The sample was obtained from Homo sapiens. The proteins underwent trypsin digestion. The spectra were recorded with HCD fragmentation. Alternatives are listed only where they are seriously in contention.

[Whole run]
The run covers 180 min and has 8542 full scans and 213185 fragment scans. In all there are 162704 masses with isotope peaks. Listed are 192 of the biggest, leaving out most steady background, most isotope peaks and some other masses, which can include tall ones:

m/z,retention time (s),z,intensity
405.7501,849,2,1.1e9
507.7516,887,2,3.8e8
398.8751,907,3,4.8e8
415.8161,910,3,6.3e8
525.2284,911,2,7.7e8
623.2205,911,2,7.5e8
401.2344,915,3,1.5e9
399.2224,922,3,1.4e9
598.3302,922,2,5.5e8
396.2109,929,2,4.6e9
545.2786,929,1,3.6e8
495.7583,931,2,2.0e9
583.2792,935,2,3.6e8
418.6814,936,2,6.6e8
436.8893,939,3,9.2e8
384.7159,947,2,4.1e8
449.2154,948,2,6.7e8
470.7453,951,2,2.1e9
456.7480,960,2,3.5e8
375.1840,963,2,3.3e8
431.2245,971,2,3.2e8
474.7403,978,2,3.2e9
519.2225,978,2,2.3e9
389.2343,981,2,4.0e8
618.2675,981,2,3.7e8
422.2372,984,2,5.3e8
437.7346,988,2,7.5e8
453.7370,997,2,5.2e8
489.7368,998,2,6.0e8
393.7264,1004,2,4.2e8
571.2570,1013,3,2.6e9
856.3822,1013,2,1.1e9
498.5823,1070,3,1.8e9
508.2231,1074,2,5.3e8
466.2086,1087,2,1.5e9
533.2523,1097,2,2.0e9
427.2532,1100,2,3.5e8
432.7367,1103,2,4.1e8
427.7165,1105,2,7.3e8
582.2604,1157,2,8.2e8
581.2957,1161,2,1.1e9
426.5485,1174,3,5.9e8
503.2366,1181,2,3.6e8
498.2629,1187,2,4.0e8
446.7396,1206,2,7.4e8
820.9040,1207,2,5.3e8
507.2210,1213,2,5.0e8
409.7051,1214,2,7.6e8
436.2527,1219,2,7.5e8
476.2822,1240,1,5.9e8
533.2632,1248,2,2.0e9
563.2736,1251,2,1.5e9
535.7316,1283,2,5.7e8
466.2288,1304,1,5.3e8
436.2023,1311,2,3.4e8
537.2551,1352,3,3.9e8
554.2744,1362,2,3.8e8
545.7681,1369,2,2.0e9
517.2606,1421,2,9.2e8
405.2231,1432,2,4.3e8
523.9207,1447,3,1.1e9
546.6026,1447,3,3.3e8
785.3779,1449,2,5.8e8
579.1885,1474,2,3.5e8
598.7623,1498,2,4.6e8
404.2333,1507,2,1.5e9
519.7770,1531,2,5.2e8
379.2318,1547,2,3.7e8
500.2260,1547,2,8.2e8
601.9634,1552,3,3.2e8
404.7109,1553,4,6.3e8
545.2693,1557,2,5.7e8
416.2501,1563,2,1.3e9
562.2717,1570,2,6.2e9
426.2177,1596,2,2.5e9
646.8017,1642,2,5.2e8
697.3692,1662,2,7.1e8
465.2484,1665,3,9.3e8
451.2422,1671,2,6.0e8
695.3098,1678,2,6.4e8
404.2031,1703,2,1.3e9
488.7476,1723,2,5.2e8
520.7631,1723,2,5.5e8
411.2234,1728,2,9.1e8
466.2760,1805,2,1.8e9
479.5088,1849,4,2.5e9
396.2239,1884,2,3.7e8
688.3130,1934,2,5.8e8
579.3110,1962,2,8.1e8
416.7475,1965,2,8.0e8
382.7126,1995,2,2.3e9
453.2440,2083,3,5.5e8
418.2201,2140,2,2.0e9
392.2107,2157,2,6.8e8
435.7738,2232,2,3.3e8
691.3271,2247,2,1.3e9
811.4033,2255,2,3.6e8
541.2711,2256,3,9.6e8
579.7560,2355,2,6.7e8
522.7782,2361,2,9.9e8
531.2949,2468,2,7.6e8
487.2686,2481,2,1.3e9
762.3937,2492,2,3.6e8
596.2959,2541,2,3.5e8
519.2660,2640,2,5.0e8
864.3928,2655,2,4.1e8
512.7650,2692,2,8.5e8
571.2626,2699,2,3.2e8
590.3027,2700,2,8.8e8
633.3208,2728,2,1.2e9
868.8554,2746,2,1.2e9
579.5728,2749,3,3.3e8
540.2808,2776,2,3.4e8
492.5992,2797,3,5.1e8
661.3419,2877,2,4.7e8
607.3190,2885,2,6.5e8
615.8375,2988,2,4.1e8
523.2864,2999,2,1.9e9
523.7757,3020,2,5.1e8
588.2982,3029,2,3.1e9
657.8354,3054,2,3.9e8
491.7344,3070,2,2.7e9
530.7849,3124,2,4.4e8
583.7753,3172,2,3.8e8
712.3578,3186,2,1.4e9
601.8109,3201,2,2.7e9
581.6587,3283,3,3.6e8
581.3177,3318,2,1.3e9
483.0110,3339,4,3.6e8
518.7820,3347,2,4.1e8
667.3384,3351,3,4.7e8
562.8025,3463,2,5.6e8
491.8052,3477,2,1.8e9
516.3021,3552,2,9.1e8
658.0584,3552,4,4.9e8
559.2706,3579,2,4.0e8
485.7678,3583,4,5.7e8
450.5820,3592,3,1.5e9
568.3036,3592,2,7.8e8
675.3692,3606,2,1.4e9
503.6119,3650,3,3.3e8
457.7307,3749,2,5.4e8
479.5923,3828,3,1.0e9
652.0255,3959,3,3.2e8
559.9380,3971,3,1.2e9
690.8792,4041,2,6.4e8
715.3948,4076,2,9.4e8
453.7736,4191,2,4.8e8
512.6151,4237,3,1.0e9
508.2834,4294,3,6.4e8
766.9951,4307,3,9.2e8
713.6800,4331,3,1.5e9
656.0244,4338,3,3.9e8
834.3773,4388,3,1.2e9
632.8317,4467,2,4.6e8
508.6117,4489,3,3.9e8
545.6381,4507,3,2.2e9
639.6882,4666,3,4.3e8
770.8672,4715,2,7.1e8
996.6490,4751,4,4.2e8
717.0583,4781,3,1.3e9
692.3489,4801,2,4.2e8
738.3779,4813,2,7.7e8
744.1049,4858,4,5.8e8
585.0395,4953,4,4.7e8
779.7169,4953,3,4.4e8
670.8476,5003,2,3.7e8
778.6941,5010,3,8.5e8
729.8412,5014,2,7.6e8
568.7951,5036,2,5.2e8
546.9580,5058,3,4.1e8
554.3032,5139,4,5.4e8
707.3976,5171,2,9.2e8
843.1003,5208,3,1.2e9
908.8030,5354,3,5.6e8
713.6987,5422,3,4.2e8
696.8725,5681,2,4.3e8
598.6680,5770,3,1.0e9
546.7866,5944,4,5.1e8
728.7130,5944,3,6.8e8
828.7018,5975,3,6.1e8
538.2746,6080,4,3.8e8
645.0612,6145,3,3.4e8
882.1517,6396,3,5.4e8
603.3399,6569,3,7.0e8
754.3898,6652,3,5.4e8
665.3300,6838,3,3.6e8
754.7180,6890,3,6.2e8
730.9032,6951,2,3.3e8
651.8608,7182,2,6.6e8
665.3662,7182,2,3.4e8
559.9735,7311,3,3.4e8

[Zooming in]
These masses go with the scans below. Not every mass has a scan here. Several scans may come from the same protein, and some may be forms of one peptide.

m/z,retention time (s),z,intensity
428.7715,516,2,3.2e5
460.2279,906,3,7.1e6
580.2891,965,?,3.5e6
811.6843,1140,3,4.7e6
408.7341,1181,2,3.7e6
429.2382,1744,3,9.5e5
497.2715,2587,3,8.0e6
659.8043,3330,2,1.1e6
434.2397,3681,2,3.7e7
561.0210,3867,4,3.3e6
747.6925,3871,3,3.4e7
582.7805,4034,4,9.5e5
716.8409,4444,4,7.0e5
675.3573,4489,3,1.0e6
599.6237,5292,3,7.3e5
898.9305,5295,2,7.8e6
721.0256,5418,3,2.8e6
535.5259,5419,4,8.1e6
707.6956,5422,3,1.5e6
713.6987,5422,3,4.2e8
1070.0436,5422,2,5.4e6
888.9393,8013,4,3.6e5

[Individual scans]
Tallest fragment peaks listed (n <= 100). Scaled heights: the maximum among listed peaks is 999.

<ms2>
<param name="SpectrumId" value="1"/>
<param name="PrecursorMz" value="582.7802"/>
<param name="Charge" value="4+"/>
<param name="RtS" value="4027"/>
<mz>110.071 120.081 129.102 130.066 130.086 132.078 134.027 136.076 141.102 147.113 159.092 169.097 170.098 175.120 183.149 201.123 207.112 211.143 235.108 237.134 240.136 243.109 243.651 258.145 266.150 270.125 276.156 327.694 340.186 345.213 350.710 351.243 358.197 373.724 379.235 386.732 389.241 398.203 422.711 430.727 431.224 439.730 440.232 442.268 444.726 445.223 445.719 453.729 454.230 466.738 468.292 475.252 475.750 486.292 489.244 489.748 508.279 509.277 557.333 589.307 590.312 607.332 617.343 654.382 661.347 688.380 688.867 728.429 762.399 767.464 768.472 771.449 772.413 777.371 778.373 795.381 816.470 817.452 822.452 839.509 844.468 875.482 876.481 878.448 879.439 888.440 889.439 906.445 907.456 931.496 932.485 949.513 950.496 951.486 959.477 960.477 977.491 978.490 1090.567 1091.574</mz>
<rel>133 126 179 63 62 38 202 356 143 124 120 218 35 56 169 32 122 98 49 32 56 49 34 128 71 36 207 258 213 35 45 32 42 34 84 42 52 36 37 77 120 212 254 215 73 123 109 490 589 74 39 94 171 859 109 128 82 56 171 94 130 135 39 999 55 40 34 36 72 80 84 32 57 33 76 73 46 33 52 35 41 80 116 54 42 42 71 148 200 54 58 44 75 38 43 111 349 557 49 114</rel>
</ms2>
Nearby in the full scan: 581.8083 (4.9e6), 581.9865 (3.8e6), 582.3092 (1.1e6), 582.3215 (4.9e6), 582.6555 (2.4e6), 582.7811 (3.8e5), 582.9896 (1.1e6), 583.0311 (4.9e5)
Best match: SFSQNC[Carbamidomethyl]DIYPGKDFVQPPTK, probability 80%
Fragment matches: {"120.081": "F immonium", "129.102": "y1-H2O", "130.086": "y1-NH3", "136.076": "Y immonium", "147.113": "y1", "207.112": "a2", "235.108": "b2", "345.213": "y3", "442.268": "y4", "607.332": "y11²⁺", "688.867": "y12²⁺", "816.470": "y7", "931.496": "y8"}

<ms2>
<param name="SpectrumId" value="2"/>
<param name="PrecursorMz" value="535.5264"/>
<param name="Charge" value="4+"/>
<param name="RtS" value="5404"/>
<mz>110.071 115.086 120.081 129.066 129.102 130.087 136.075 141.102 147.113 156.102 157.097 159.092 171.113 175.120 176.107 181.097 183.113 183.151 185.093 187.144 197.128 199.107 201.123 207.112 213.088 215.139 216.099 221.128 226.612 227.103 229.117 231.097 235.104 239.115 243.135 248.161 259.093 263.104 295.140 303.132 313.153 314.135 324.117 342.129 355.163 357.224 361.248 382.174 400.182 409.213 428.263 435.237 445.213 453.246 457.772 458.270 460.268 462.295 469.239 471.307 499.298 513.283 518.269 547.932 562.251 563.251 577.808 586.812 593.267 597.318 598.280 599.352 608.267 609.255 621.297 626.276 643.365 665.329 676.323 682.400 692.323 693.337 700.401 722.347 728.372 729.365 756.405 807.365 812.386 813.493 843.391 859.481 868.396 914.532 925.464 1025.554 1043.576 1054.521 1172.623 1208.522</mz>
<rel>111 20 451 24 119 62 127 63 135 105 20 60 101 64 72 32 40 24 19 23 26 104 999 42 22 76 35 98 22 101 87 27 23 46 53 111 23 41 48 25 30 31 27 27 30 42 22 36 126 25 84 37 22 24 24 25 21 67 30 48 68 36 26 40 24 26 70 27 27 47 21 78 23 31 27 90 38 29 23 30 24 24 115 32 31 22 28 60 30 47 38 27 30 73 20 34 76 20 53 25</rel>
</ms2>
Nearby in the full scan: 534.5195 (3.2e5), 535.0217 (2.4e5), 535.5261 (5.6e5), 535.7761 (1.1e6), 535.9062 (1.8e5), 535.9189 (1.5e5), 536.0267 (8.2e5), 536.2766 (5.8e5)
Best match: DIPTNSPELEETLTHTITK, probability 99%
Fragment matches: {"110.071": "H immonium", "129.102": "y1-H2O", "130.087": "y1-NH3", "147.113": "y1", "201.123": "a2", "229.117": "b2", "248.161": "y2", "295.140": "int PTN-H2O", "303.132": "int TNS", "313.153": "int PTN", "314.135": "int SPE", "361.248": "y3", "400.182": "int PTNS", "409.213": "b4-H2O", "453.246": "int TLTH", "457.772": "y8²⁺", "458.270": "y8²⁺ iso1", "462.295": "y4", "513.283": "y9-H2O²⁺", "577.808": "y10-H2O²⁺", "586.812": "y10²⁺", "599.352": "y5", "626.276": "int PTNSPE", "643.365": "y11²⁺", "682.400": "y6-H2O", "700.401": "y6", "756.405": "y13²⁺", "813.493": "y7", "914.532": "y8", "1025.554": "y9-H2O", "1043.576": "y9", "1172.623": "y10", "1208.522": "b11-NH3"}

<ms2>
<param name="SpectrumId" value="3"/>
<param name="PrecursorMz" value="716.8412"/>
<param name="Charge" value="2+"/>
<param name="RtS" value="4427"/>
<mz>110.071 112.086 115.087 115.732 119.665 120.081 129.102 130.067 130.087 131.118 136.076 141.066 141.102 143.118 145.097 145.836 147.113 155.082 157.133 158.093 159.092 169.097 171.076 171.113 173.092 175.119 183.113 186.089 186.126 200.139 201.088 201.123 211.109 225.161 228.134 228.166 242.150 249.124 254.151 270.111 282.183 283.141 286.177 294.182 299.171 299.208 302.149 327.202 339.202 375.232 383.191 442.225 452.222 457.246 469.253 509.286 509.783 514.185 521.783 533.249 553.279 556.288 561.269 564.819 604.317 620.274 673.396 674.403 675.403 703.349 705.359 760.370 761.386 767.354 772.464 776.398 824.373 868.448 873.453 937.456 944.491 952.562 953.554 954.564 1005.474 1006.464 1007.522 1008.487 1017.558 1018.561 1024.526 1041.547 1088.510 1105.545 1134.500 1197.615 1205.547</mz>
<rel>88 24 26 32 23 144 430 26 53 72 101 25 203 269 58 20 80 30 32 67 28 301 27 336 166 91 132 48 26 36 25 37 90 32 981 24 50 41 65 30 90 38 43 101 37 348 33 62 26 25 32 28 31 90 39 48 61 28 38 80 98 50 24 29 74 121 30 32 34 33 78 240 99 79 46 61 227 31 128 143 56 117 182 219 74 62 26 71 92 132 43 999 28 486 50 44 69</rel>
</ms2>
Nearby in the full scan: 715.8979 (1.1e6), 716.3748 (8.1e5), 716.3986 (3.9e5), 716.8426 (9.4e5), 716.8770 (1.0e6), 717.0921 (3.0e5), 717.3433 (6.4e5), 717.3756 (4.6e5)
Best match: LNAENN[Deamidated]ATFYFK, probability 50% or LNAEN[Deamidated]NATFYFK, probability 50%
Fragment matches for the first candidate: {"120.081": "F immonium", "129.102": "y1-H2O", "130.087": "y1-NH3", "136.076": "Y immonium", "147.113": "y1", "200.139": "a2", "211.109": "b2-NH3", "228.134": "b2", "294.182": "y2", "299.171": "b3", "457.246": "y3", "604.317": "y4", "705.359": "y5", "776.398": "y6", "1005.474": "y8", "1134.500": "y9", "1205.547": "y10"}

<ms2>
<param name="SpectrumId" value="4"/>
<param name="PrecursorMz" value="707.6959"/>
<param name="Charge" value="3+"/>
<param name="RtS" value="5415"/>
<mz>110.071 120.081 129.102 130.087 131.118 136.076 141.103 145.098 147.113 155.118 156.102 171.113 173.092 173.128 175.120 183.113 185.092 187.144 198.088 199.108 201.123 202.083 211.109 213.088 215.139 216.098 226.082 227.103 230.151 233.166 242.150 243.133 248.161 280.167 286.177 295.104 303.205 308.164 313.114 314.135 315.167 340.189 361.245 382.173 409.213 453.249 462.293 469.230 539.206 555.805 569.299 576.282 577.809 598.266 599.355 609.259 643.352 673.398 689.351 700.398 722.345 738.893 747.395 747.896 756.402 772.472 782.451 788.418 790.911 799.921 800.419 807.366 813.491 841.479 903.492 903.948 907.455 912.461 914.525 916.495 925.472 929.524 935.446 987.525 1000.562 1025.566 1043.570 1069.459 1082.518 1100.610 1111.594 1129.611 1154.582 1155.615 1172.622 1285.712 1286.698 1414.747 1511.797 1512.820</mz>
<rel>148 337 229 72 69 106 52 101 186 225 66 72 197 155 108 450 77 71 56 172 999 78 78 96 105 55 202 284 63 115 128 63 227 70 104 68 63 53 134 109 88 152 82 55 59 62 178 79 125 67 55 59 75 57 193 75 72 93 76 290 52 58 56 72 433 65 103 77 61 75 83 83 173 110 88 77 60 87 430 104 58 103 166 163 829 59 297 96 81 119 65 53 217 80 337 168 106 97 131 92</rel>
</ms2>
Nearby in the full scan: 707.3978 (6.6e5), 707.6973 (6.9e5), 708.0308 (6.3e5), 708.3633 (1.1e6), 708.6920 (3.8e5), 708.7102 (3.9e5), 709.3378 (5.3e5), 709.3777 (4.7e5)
Compared with scan 2, the neutral mass is about 18.01 Da lighter. Recurring here: that scan's y5, y6, y7, y8, y9, y10, y11²⁺ and y13²⁺. Moved by the same mass: scan 2's b2 to 211.109.
Best match: D[Dehydrated]IPTNSPELEETLTHTITK, probability 80%
Fragment matches: {"110.071": "H immonium", "129.102": "y1-H2O", "130.087": "y1-NH3", "147.113": "y1", "183.113": "a2", "211.109": "b2", "230.151": "y2-H2O", "248.161": "y2", "280.167": "a3", "308.164": "b3", "314.135": "int SPE", "340.189": "int PEL", "361.245": "y3", "409.213": "b4", "453.249": "int TLTH", "462.293": "y4", "469.230": "int PELE", "577.809": "y10-H2O²⁺", "599.355": "y5", "643.352": "y11²⁺", "700.398": "y6", "747.395": "y13-H2O²⁺", "747.896": "y13-NH3²⁺", "756.402": "y13²⁺", "790.911": "y14-H2O²⁺", "799.921": "y14²⁺", "800.419": "y14²⁺ iso1", "813.491": "y7", "907.455": "y16²⁺", "914.525": "y8", "1025.566": "y9-H2O", "1043.570": "y9", "1172.622": "y10", "1285.712": "y11", "1414.747": "y12", "1511.797": "y13"}

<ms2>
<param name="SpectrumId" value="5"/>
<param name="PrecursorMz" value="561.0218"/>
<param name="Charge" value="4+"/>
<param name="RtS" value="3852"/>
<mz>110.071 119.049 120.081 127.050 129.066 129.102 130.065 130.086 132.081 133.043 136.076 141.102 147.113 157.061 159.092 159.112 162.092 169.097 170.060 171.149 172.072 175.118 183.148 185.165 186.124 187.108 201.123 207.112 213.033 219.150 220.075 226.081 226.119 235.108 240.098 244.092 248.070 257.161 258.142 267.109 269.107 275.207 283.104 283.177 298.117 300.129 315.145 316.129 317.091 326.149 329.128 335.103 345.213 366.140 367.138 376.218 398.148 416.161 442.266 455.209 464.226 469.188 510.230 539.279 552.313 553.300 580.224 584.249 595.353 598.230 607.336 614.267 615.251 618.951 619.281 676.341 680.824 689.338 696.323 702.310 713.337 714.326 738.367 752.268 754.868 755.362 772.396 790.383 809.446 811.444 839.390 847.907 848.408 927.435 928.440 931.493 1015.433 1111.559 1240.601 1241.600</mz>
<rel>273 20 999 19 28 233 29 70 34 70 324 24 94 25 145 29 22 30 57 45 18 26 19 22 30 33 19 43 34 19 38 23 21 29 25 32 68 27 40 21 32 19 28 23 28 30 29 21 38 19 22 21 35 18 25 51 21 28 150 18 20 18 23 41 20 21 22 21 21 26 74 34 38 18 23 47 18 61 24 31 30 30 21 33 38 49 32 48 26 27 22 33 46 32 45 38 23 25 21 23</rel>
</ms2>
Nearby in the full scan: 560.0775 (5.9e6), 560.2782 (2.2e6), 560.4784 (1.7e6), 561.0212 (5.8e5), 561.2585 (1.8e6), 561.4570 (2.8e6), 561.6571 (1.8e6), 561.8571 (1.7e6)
Best match: FSQNC[Carbamidomethyl]DIYPGKDFVQPPTK, probability 90%
Fragment matches: {"120.081": "F immonium", "129.102": "y1-H2O", "130.086": "y1-NH3", "133.043": "C(cam) immonium", "136.076": "Y immonium", "147.113": "y1", "207.112": "a2", "235.108": "b2", "283.177": "int PGK", "345.213": "y3", "442.266": "y4", "552.313": "y5-H2O", "553.300": "y5-NH3", "607.336": "y11²⁺", "752.268": "b6", "931.493": "y8"}

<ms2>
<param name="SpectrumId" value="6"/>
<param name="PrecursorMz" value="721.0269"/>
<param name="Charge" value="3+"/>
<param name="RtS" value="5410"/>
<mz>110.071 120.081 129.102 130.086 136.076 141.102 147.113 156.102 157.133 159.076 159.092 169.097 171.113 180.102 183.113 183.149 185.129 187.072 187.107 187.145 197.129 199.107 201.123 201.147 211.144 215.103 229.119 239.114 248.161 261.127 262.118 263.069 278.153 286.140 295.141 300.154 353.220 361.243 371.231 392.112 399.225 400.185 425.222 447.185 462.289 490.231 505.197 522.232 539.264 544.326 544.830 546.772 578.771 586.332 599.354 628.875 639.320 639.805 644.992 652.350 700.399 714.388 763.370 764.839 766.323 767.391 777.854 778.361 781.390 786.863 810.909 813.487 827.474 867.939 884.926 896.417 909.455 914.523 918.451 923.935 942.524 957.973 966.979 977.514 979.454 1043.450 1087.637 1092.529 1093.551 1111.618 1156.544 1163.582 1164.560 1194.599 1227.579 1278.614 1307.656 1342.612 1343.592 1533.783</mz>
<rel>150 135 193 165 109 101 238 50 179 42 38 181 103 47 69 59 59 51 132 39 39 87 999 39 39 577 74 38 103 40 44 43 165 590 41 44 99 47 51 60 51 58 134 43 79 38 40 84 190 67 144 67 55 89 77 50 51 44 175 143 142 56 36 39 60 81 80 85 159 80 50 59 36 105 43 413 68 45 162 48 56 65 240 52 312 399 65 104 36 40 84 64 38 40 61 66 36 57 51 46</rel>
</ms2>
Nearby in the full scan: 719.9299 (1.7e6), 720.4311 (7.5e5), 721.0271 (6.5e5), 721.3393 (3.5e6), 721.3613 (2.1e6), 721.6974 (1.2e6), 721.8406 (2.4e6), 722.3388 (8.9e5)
Compared with scan 2, the neutral mass is about 21.98 Da heavier. Recurring here: that scan's y1, y2, y3, y4, y5, y6, y7 and y8. Shifted by that mass, divided by the ion's charge: that scan's y10 to 1194.599, y13²⁺ to 767.391.
Best match: DIPTNSPELEETLTHTITK with a sodium ion in place of a proton (+21.982 Da) (unlocalised), probability 90%
Fragment matches: {"110.071": "H immonium", "129.102": "y1-H2O", "130.086": "y1-NH3", "147.113": "y1", "201.123": "a2", "229.119": "b2", "248.161": "y2", "361.243": "y3", "400.185": "int PTNS", "462.289": "y4", "599.354": "y5", "644.992": "y17³⁺", "700.399": "y6", "767.391": "y13²⁺", "810.909": "y14²⁺", "813.487": "y7", "867.939": "y15²⁺", "909.455": "y16-H2O²⁺", "914.523": "y8", "918.451": "y16²⁺", "957.973": "y17-H2O²⁺", "966.979": "y17²⁺", "1194.599": "y10", "1307.656": "y11", "1533.783": "y13"}

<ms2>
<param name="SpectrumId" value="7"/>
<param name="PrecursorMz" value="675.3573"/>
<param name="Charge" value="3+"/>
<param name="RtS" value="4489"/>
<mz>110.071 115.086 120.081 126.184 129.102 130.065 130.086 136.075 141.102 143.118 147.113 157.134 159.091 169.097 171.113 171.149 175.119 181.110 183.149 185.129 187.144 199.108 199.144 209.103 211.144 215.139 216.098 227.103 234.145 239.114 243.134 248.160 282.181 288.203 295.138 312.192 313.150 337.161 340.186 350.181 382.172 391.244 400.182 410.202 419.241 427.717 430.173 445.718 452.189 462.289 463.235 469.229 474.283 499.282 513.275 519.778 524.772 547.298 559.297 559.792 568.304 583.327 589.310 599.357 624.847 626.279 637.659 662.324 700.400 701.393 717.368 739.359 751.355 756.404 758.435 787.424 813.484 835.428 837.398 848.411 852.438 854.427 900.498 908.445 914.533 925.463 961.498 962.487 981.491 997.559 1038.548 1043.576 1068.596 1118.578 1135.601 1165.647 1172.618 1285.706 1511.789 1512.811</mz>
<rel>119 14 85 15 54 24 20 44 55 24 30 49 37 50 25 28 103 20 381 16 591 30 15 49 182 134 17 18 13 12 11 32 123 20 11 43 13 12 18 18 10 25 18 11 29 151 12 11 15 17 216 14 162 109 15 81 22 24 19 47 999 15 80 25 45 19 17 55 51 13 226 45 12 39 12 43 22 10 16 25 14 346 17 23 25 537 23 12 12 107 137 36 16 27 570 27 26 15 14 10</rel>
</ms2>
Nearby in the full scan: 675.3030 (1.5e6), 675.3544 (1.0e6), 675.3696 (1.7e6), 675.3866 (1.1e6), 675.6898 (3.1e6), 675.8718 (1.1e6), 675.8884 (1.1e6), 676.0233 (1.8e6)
Compared with scan 2, the neutral mass is about 115.03 Da lighter. Recurring here: that scan's y4, y5, y6, y7, y8, y9, y10 and y13²⁺.
Best match: IPTNSPELEETLTHTITK, probability 99%
Fragment matches: {"110.071": "H immonium", "129.102": "y1-H2O", "130.086": "y1-NH3", "147.113": "y1", "183.149": "a2", "211.144": "b2", "248.160": "y2", "312.192": "b3", "462.289": "y4", "513.275": "b5", "599.357": "y5", "637.659": "y17³⁺", "700.400": "y6", "739.359": "b7", "756.404": "y13²⁺", "813.484": "y7", "835.428": "b8-NH3", "852.438": "b8", "914.533": "y8", "981.491": "b9", "1043.576": "y9", "1172.618": "y10", "1285.706": "y11", "1511.789": "y13"}

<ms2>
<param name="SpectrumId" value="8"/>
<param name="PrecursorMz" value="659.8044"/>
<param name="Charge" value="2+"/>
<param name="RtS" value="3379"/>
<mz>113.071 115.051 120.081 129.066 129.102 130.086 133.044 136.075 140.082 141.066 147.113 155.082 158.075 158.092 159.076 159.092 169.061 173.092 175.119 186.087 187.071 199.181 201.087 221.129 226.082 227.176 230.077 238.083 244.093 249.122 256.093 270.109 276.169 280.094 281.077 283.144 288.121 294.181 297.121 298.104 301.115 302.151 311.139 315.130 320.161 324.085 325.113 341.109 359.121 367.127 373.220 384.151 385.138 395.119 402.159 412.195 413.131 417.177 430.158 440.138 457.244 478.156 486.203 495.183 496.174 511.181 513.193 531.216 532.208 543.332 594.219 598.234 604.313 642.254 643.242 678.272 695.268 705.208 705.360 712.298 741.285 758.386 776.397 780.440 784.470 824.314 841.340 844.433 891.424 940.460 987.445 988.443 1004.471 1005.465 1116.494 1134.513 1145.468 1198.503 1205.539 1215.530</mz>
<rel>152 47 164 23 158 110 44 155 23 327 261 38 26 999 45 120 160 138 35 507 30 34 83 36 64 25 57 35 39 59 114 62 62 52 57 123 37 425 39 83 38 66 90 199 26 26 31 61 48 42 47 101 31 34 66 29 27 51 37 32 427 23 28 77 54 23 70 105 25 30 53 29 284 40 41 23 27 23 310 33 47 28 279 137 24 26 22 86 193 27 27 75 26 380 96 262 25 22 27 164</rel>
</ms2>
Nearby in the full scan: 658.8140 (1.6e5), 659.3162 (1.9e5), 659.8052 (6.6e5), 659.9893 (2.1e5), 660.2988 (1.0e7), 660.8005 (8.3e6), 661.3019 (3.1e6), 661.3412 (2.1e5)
Best match: NAENNATFYFK, probability 99%
Fragment matches: {"120.081": "F immonium", "129.102": "y1-H2O", "130.086": "y1-NH3", "136.075": "Y immonium", "147.113": "y1", "155.082": "int AT-H2O", "158.092": "a2", "169.061": "b2-NH3", "173.092": "int AT", "186.087": "b2", "201.087": "int AE", "221.129": "int TF-CO", "226.082": "int EN-H2O", "244.093": "int EN", "249.122": "int TF", "276.169": "y2-H2O", "283.144": "int FY-CO", "294.181": "y2", "297.121": "b3-H2O", "298.104": "b3-NH3", "302.151": "int ATF-H2O", "311.139": "int FY", "315.130": "b3", "320.161": "int ATF", "457.244": "y3", "604.313": "y4", "705.360": "y5", "758.386": "y6-H2O", "776.397": "y6", "1116.494": "y9-NH3"}

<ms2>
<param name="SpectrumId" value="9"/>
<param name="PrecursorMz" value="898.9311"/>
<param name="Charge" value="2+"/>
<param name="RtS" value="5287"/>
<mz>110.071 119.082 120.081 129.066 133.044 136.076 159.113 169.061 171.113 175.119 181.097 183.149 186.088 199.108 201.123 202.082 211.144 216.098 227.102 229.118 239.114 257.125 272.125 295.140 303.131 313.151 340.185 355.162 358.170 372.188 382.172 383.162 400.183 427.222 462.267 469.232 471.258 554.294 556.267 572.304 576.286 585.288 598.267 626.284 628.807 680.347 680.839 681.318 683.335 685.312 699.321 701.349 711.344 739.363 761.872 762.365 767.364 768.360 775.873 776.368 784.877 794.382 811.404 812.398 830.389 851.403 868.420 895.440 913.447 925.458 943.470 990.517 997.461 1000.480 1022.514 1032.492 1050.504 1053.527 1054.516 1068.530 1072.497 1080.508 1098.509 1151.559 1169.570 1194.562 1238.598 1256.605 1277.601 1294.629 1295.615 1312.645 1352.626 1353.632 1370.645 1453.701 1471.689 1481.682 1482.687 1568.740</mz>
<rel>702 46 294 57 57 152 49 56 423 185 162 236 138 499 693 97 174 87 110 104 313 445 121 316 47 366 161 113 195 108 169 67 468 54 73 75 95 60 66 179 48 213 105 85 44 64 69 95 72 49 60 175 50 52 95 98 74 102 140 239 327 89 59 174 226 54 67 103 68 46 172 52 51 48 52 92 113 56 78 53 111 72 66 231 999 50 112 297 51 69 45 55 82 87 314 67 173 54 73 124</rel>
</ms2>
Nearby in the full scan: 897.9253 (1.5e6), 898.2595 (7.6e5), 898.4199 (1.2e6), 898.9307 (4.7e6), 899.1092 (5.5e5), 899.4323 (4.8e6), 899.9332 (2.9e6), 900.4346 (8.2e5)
Compared with scan 2, the neutral mass is about 342.23 Da lighter. Shared peaks include scan 2's b2. Moved by the same mass: scan 2's y5 to 257.125 (y2 here), y6 to 358.170 (y3 here), y7 to 471.258 (y4 here), y8 to 572.304 (y5 here), y9 to 701.349 (y6 here).
Best match: DIPTNSPELEETLTHT, probability 99%
Fragment matches: {"110.071": "H immonium", "171.113": "int PT-CO", "181.097": "int PT-H2O", "183.149": "int IP-CO", "199.108": "int PT", "201.123": "a2", "202.082": "int NS", "211.144": "int IP", "216.098": "int TN", "227.102": "int PE", "229.118": "b2", "239.114": "y2-H2O", "257.125": "y2", "295.140": "int PTN-H2O", "303.131": "int TNS", "313.151": "int PTN", "340.185": "int PEL", "358.170": "y3", "400.183": "int PTNS", "427.222": "b4", "469.232": "int PELE", "471.258": "y4", "554.294": "y5-H2O", "572.304": "y5", "576.286": "y10-H2O²⁺", "585.288": "y10²⁺", "628.807": "y11²⁺", "683.335": "y6-H2O", "699.321": "int PELEET", "701.349": "y6", "775.873": "y14-H2O²⁺", "776.368": "y14-NH3²⁺", "784.877": "y14²⁺", "830.389": "y7", "925.458": "y8-H2O", "943.470": "y8", "1054.516": "y9-H2O", "1151.559": "y10-H2O", "1169.570": "y10", "1238.598": "y11-H2O", "1256.605": "y11", "1352.626": "y12-H2O", "1353.632": "y12-NH3", "1370.645": "y12", "1453.701": "y13-H2O", "1471.689": "y13", "1568.740": "y14"}

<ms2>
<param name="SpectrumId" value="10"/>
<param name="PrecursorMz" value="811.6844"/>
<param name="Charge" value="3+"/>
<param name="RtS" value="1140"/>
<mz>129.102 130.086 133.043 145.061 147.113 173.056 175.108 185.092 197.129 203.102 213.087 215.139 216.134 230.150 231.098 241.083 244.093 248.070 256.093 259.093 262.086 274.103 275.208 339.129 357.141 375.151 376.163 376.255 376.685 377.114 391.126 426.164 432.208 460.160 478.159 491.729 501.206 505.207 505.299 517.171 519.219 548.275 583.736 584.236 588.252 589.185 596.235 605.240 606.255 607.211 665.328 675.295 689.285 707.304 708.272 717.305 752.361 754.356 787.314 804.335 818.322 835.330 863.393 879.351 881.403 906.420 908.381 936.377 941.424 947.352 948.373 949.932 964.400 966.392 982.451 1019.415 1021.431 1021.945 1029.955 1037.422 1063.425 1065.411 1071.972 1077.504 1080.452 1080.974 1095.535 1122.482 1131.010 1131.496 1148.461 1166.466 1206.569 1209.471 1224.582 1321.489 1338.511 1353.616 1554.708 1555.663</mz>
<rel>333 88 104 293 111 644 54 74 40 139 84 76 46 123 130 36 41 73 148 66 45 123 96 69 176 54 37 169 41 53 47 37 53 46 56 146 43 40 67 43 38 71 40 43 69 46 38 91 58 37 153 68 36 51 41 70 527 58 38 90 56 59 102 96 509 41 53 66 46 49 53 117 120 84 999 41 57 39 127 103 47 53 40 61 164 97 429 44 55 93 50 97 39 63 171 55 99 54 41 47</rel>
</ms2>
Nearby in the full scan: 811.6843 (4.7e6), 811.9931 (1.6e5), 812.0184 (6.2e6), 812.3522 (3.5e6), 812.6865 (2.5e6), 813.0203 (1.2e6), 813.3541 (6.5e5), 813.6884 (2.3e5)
Best match: [Carbamyl]-ETTC[Carbamidomethyl]SKESNEELTESC[Carbamidomethyl]ETKK, probability 90%
Fragment matches: {"129.102": "y1-H2O", "130.086": "y1-NH3", "133.043": "C(cam) immonium", "145.061": "a1", "147.113": "y1", "173.056": "b1", "175.108": "int TT-CO", "185.092": "int TT-H2O", "197.129": "int LT-H2O", "203.102": "int TT", "213.087": "int TE-H2O", "215.139": "int LT", "216.134": "int SK", "230.150": "int TK", "231.098": "int TE", "241.083": "int EE-H2O", "244.093": "int NE", "248.070": "int C[Carbamidomethyl]S", "256.093": "b2-H2O", "259.093": "int EE", "262.086": "int TC[Carbamidomethyl]", "274.103": "b2", "275.208": "y2", "357.141": "b3-H2O", "375.151": "b3", "376.163": "int C[Carbamidomethyl]SK", "376.255": "y3", "376.685": "y6²⁺", "377.114": "int ESC[Carbamidomethyl]", "391.126": "int C[Carbamidomethyl]ET", "432.208": "int SKES", "478.159": "int TESC[Carbamidomethyl]", "491.729": "y8²⁺", "505.207": "int C[Carbamidomethyl]SKE", "505.299": "y4", "517.171": "b4-H2O", "548.275": "y9²⁺", "596.235": "b10-H2O²⁺", "605.240": "b10²⁺", "665.328": "y5", "752.361": "y6", "863.393": "y7-H2O", "879.351": "b7", "881.403": "y7", "906.420": "y15²⁺", "941.424": "y16-NH3²⁺", "948.373": "b8-H2O", "949.932": "y16²⁺", "966.392": "b8", "982.451": "y8", "1021.431": "y17-NH3²⁺", "1029.955": "y17²⁺", "1071.972": "y18-NH3²⁺", "1095.535": "y9", "1122.482": "y19-NH3²⁺", "1206.569": "y10-H2O", "1209.471": "b10", "1224.582": "y10", "1321.489": "b11-NH3", "1338.511": "b11", "1353.616": "y11", "1554.708": "y13"}

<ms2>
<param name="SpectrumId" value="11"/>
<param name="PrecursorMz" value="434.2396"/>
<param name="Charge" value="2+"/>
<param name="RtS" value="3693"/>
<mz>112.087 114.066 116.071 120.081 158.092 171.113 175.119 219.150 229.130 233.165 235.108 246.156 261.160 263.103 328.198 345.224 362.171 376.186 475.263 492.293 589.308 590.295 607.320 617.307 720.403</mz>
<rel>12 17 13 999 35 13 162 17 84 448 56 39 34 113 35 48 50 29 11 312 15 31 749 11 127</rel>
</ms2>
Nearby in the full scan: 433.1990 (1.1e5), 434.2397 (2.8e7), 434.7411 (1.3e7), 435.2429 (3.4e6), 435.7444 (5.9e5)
Best match: FIDFVAR, probability 99%
Fragment matches: {"112.087": "R-NH3 immonium", "120.081": "F immonium", "158.092": "y1-NH3", "171.113": "int VA", "175.119": "y1", "229.130": "y2-NH3", "233.165": "a2", "235.108": "int DF-CO", "246.156": "y2", "261.160": "b2", "263.103": "int DF", "328.198": "y3-NH3", "345.224": "y3", "362.171": "int DFV", "376.186": "b3", "475.263": "y4-NH3", "492.293": "y4", "589.308": "y5-H2O", "590.295": "y5-NH3", "607.320": "y5", "720.403": "y6"}

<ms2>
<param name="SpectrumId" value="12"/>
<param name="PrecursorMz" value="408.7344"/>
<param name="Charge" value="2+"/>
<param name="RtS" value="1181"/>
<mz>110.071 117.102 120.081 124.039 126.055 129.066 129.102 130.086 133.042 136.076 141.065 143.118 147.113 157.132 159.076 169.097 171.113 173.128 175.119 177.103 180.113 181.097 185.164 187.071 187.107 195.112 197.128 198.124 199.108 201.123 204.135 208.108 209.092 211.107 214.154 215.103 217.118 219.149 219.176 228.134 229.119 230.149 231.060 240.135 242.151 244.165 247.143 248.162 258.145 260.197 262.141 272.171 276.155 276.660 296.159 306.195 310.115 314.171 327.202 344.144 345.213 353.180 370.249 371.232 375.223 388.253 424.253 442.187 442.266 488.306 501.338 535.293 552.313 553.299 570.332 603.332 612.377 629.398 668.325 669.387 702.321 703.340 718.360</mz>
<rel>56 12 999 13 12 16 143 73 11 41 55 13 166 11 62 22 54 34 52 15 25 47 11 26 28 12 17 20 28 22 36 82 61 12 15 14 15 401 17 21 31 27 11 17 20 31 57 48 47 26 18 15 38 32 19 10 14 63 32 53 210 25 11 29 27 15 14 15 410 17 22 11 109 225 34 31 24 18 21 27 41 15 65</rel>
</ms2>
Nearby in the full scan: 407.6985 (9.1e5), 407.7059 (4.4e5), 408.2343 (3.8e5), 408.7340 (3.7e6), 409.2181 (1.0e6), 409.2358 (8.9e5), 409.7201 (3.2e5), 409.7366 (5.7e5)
Relative to scan 5, the neutral mass is about 1424.60 Da lighter. The peaks in common include scan 5's y1, y3 and y4.
Best match: FVQPPTK, probability 99%
Fragment matches: {"120.081": "F immonium", "129.102": "y1-H2O", "130.086": "y1-NH3", "147.113": "y1", "171.113": "int PT-CO", "181.097": "int PT-H2O", "195.112": "int PP", "199.108": "int PT", "219.149": "a2", "228.134": "int VQ", "230.149": "y2-H2O", "247.143": "b2", "248.162": "y2", "276.660": "y5-H2O²⁺", "296.159": "int PPT", "327.202": "y3-H2O", "345.213": "y3", "424.253": "y4-H2O", "442.266": "y4", "552.313": "y5-H2O", "553.299": "y5-NH3", "570.332": "y5", "669.387": "y6"}

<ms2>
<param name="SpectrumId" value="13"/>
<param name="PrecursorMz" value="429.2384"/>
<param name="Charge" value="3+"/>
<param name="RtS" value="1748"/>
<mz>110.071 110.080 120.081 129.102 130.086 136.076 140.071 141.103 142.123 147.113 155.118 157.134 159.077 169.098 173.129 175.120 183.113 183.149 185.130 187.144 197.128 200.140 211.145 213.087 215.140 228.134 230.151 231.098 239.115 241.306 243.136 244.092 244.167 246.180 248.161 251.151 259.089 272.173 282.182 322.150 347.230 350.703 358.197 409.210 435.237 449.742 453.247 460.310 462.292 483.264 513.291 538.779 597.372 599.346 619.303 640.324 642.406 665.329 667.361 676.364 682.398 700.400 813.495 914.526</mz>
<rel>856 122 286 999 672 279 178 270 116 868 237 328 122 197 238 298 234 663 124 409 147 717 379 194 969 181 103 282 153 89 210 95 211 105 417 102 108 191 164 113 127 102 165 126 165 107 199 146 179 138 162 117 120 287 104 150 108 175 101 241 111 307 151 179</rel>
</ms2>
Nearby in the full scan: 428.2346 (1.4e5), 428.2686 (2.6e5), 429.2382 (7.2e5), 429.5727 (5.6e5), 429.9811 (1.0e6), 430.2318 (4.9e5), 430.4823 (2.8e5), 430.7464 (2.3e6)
Against scan 7, this peptide measures about 738.36 Da lighter. Recurring here: scan 7's y1, y2, y4, y5, y6, y7 and y8. Moved by the same mass: that scan's b9 to 243.136 (b2 here).
Best match: LEETLTHTITK, probability 99%
Fragment matches: {"110.071": "H immonium", "129.102": "y1-H2O", "130.086": "y1-NH3", "147.113": "y1", "215.140": "a2", "230.151": "y2-H2O", "243.136": "b2", "248.161": "y2", "350.703": "y6²⁺", "453.247": "int TLTH", "462.292": "y4", "513.291": "y9-H2O²⁺", "599.346": "y5", "682.398": "y6-H2O", "700.400": "y6", "813.495": "y7", "914.526": "y8"}

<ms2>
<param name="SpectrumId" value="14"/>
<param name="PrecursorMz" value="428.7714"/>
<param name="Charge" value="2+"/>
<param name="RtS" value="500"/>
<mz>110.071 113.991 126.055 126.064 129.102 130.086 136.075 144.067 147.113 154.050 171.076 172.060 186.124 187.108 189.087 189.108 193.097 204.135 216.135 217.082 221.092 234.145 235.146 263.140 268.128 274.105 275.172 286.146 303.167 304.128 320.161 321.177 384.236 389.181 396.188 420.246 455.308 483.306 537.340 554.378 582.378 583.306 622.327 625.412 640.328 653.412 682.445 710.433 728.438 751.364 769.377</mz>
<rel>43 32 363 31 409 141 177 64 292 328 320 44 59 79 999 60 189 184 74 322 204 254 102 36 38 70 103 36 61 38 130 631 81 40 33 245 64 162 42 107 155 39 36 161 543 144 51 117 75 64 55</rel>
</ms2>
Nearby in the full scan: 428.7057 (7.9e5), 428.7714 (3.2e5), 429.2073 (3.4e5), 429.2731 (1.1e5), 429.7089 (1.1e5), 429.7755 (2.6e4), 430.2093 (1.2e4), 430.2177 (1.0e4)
Best match: RVQVVAGK, probability 99%
Fragment matches: {"129.102": "y1-H2O", "130.086": "y1-NH3", "147.113": "y1", "186.124": "y2-H2O", "187.108": "y2-NH3", "204.135": "y2", "275.172": "y3", "384.236": "b3", "455.308": "a4", "483.306": "b4", "554.378": "a5", "582.378": "b5", "653.412": "b6", "710.433": "b7"}

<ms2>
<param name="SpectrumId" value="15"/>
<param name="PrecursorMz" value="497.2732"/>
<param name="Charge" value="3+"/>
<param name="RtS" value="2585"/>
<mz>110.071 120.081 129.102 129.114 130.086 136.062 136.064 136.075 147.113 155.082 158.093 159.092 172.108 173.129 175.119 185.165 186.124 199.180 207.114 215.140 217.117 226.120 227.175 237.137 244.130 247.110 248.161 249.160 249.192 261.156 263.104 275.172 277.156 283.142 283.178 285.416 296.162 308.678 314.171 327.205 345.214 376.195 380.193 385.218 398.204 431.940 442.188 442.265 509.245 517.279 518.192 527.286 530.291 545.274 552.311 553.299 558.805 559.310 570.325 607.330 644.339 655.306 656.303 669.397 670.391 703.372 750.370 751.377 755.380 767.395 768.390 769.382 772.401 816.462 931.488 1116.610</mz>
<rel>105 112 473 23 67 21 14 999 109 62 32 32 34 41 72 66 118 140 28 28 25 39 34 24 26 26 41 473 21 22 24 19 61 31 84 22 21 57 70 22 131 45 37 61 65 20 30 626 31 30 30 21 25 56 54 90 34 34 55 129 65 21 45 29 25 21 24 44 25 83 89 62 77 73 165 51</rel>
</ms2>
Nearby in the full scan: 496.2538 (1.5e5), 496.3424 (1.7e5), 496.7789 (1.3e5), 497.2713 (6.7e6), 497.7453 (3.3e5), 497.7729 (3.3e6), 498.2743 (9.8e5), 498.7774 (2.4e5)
Against scan 12, the neutral mass is about 673.34 Da heavier. Recurring here: that scan's y1, y2, y3, y4, y5 and y6.
Best match: IYPGKDFVQPPTK, probability 99%
Fragment matches: {"120.081": "F immonium", "129.102": "y1-H2O", "130.086": "y1-NH3", "136.075": "Y immonium", "147.113": "y1", "155.082": "int PG", "186.124": "int GK", "226.120": "int QP", "244.130": "int KD", "248.161": "y2", "249.160": "a2", "263.104": "int DF", "277.156": "b2", "283.178": "int PGK", "296.162": "int PPT", "327.205": "y3-H2O", "345.214": "y3", "398.204": "int PGKD", "442.265": "y4", "530.291": "y9²⁺", "545.274": "int PGKDF", "552.311": "y5-H2O", "553.299": "y5-NH3", "558.805": "y10²⁺", "559.310": "y10²⁺ iso1", "570.325": "y5", "607.330": "y11²⁺", "644.339": "int PGKDFV", "669.397": "y6", "816.462": "y7", "931.488": "y8", "1116.610": "y10"}

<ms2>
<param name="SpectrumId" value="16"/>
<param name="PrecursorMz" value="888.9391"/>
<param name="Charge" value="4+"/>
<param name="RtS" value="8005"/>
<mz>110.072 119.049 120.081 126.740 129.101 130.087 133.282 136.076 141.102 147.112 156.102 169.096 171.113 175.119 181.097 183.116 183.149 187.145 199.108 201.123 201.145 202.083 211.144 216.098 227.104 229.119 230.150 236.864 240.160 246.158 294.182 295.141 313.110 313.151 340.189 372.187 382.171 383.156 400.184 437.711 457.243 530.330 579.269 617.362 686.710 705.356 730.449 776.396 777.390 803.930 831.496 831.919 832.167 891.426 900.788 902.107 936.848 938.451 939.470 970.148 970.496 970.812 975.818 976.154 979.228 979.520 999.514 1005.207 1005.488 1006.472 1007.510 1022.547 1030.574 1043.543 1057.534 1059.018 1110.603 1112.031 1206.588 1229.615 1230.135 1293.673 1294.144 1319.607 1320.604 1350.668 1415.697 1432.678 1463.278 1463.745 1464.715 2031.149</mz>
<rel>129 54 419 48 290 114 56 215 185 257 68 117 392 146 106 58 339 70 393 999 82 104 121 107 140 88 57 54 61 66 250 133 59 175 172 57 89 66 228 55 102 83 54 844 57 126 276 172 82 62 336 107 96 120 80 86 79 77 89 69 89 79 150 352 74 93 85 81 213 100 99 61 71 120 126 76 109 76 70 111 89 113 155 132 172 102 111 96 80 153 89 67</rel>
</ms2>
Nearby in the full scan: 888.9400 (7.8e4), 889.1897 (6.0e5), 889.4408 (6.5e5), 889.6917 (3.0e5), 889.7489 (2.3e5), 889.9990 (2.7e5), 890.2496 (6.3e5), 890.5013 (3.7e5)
Compared with scan 8, the neutral mass is about 2234.13 Da heavier. The peaks in common include scan 8's y1, y2, y3, y5 and y6.
Best match: DIPTNSPELEETLTHTITKLNAENN[Deamidated]ATFYFK, probability 80% or DIPTNSPELEETLTHTITKLN[Deamidated]AENNATFYFK, probability 5%
Fragment matches for the first candidate: {"110.072": "H immonium", "120.081": "F immonium", "129.101": "y1-H2O", "130.087": "y1-NH3", "136.076": "Y immonium", "147.112": "y1", "201.123": "a2", "229.119": "b2", "294.182": "y2", "295.141": "int PTN-H2O", "313.151": "int PTN", "340.189": "int PEL", "400.184": "int PTNS", "437.711": "y7-NH3²⁺", "457.243": "y3", "705.356": "y5", "776.396": "y6", "831.919": "y29⁴⁺", "832.167": "y29⁴⁺ iso1", "891.426": "y7", "975.818": "y25³⁺", "976.154": "y25³⁺ iso1", "1005.488": "y8", "1057.534": "y18²⁺", "1319.607": "y11", "1320.604": "y11 iso1", "1415.697": "b26-H2O²⁺", "1432.678": "y12"}

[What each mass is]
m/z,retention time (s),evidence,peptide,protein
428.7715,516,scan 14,RVQVVAGK,KNG1
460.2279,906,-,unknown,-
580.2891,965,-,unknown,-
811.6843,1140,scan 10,[Carbamyl]-ETTC[Carbamidomethyl]SKESNEELTESC[Carbamidomethyl]ETKK,KNG1
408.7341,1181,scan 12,FVQPPTK,KNG1
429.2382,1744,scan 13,LEETLTHTITK,KNG1
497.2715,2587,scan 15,IYPGKDFVQPPTK,KNG1
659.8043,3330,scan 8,NAENNATFYFK,KNG1
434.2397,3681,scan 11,FIDFVAR,KNG1
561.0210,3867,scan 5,FSQNC[Carbamidomethyl]DIYPGKDFVQPPTK,KNG1
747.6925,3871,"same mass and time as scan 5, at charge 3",FSQNC[Carbamidomethyl]DIYPGKDFVQPPTK,KNG1
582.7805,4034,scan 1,SFSQNC[Carbamidomethyl]DIYPGKDFVQPPTK (uncertain),"KNG1, if the peptide is right"
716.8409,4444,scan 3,LNAENN[Deamidated]ATFYFK (site uncertain),KNG1
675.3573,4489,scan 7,IPTNSPELEETLTHTITK,KNG1
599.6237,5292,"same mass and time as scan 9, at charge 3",DIPTNSPELEETLTHT,KNG1
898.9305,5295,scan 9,DIPTNSPELEETLTHT,KNG1
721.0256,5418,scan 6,"DIPTNSPELEETLTHTITK, carrying a sodium ion in place of a proton (+21.982 Da) at an undetermined site",KNG1
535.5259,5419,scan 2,DIPTNSPELEETLTHTITK,KNG1
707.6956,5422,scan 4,D[Dehydrated]IPTNSPELEETLTHTITK (uncertain),"KNG1, if the peptide is right"
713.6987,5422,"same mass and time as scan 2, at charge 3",DIPTNSPELEETLTHTITK,KNG1
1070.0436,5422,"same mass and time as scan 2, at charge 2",DIPTNSPELEETLTHTITK,KNG1
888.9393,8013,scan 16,DIPTNSPELEETLTHTITKLNAENN[Deamidated]ATFYFK (site uncertain),KNG1

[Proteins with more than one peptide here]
- Scans 2, 3, 5, 6, 7, 8, 9, 10, 11, 12, 13, 14, 15 and 16: 13 peptides of Kininogen-1 (KNG1, P01042). These scans cover residues 244-262, 270-300, 308-315 and 318-344 of its 644 residues. Scans 1 and 4 may belong here too.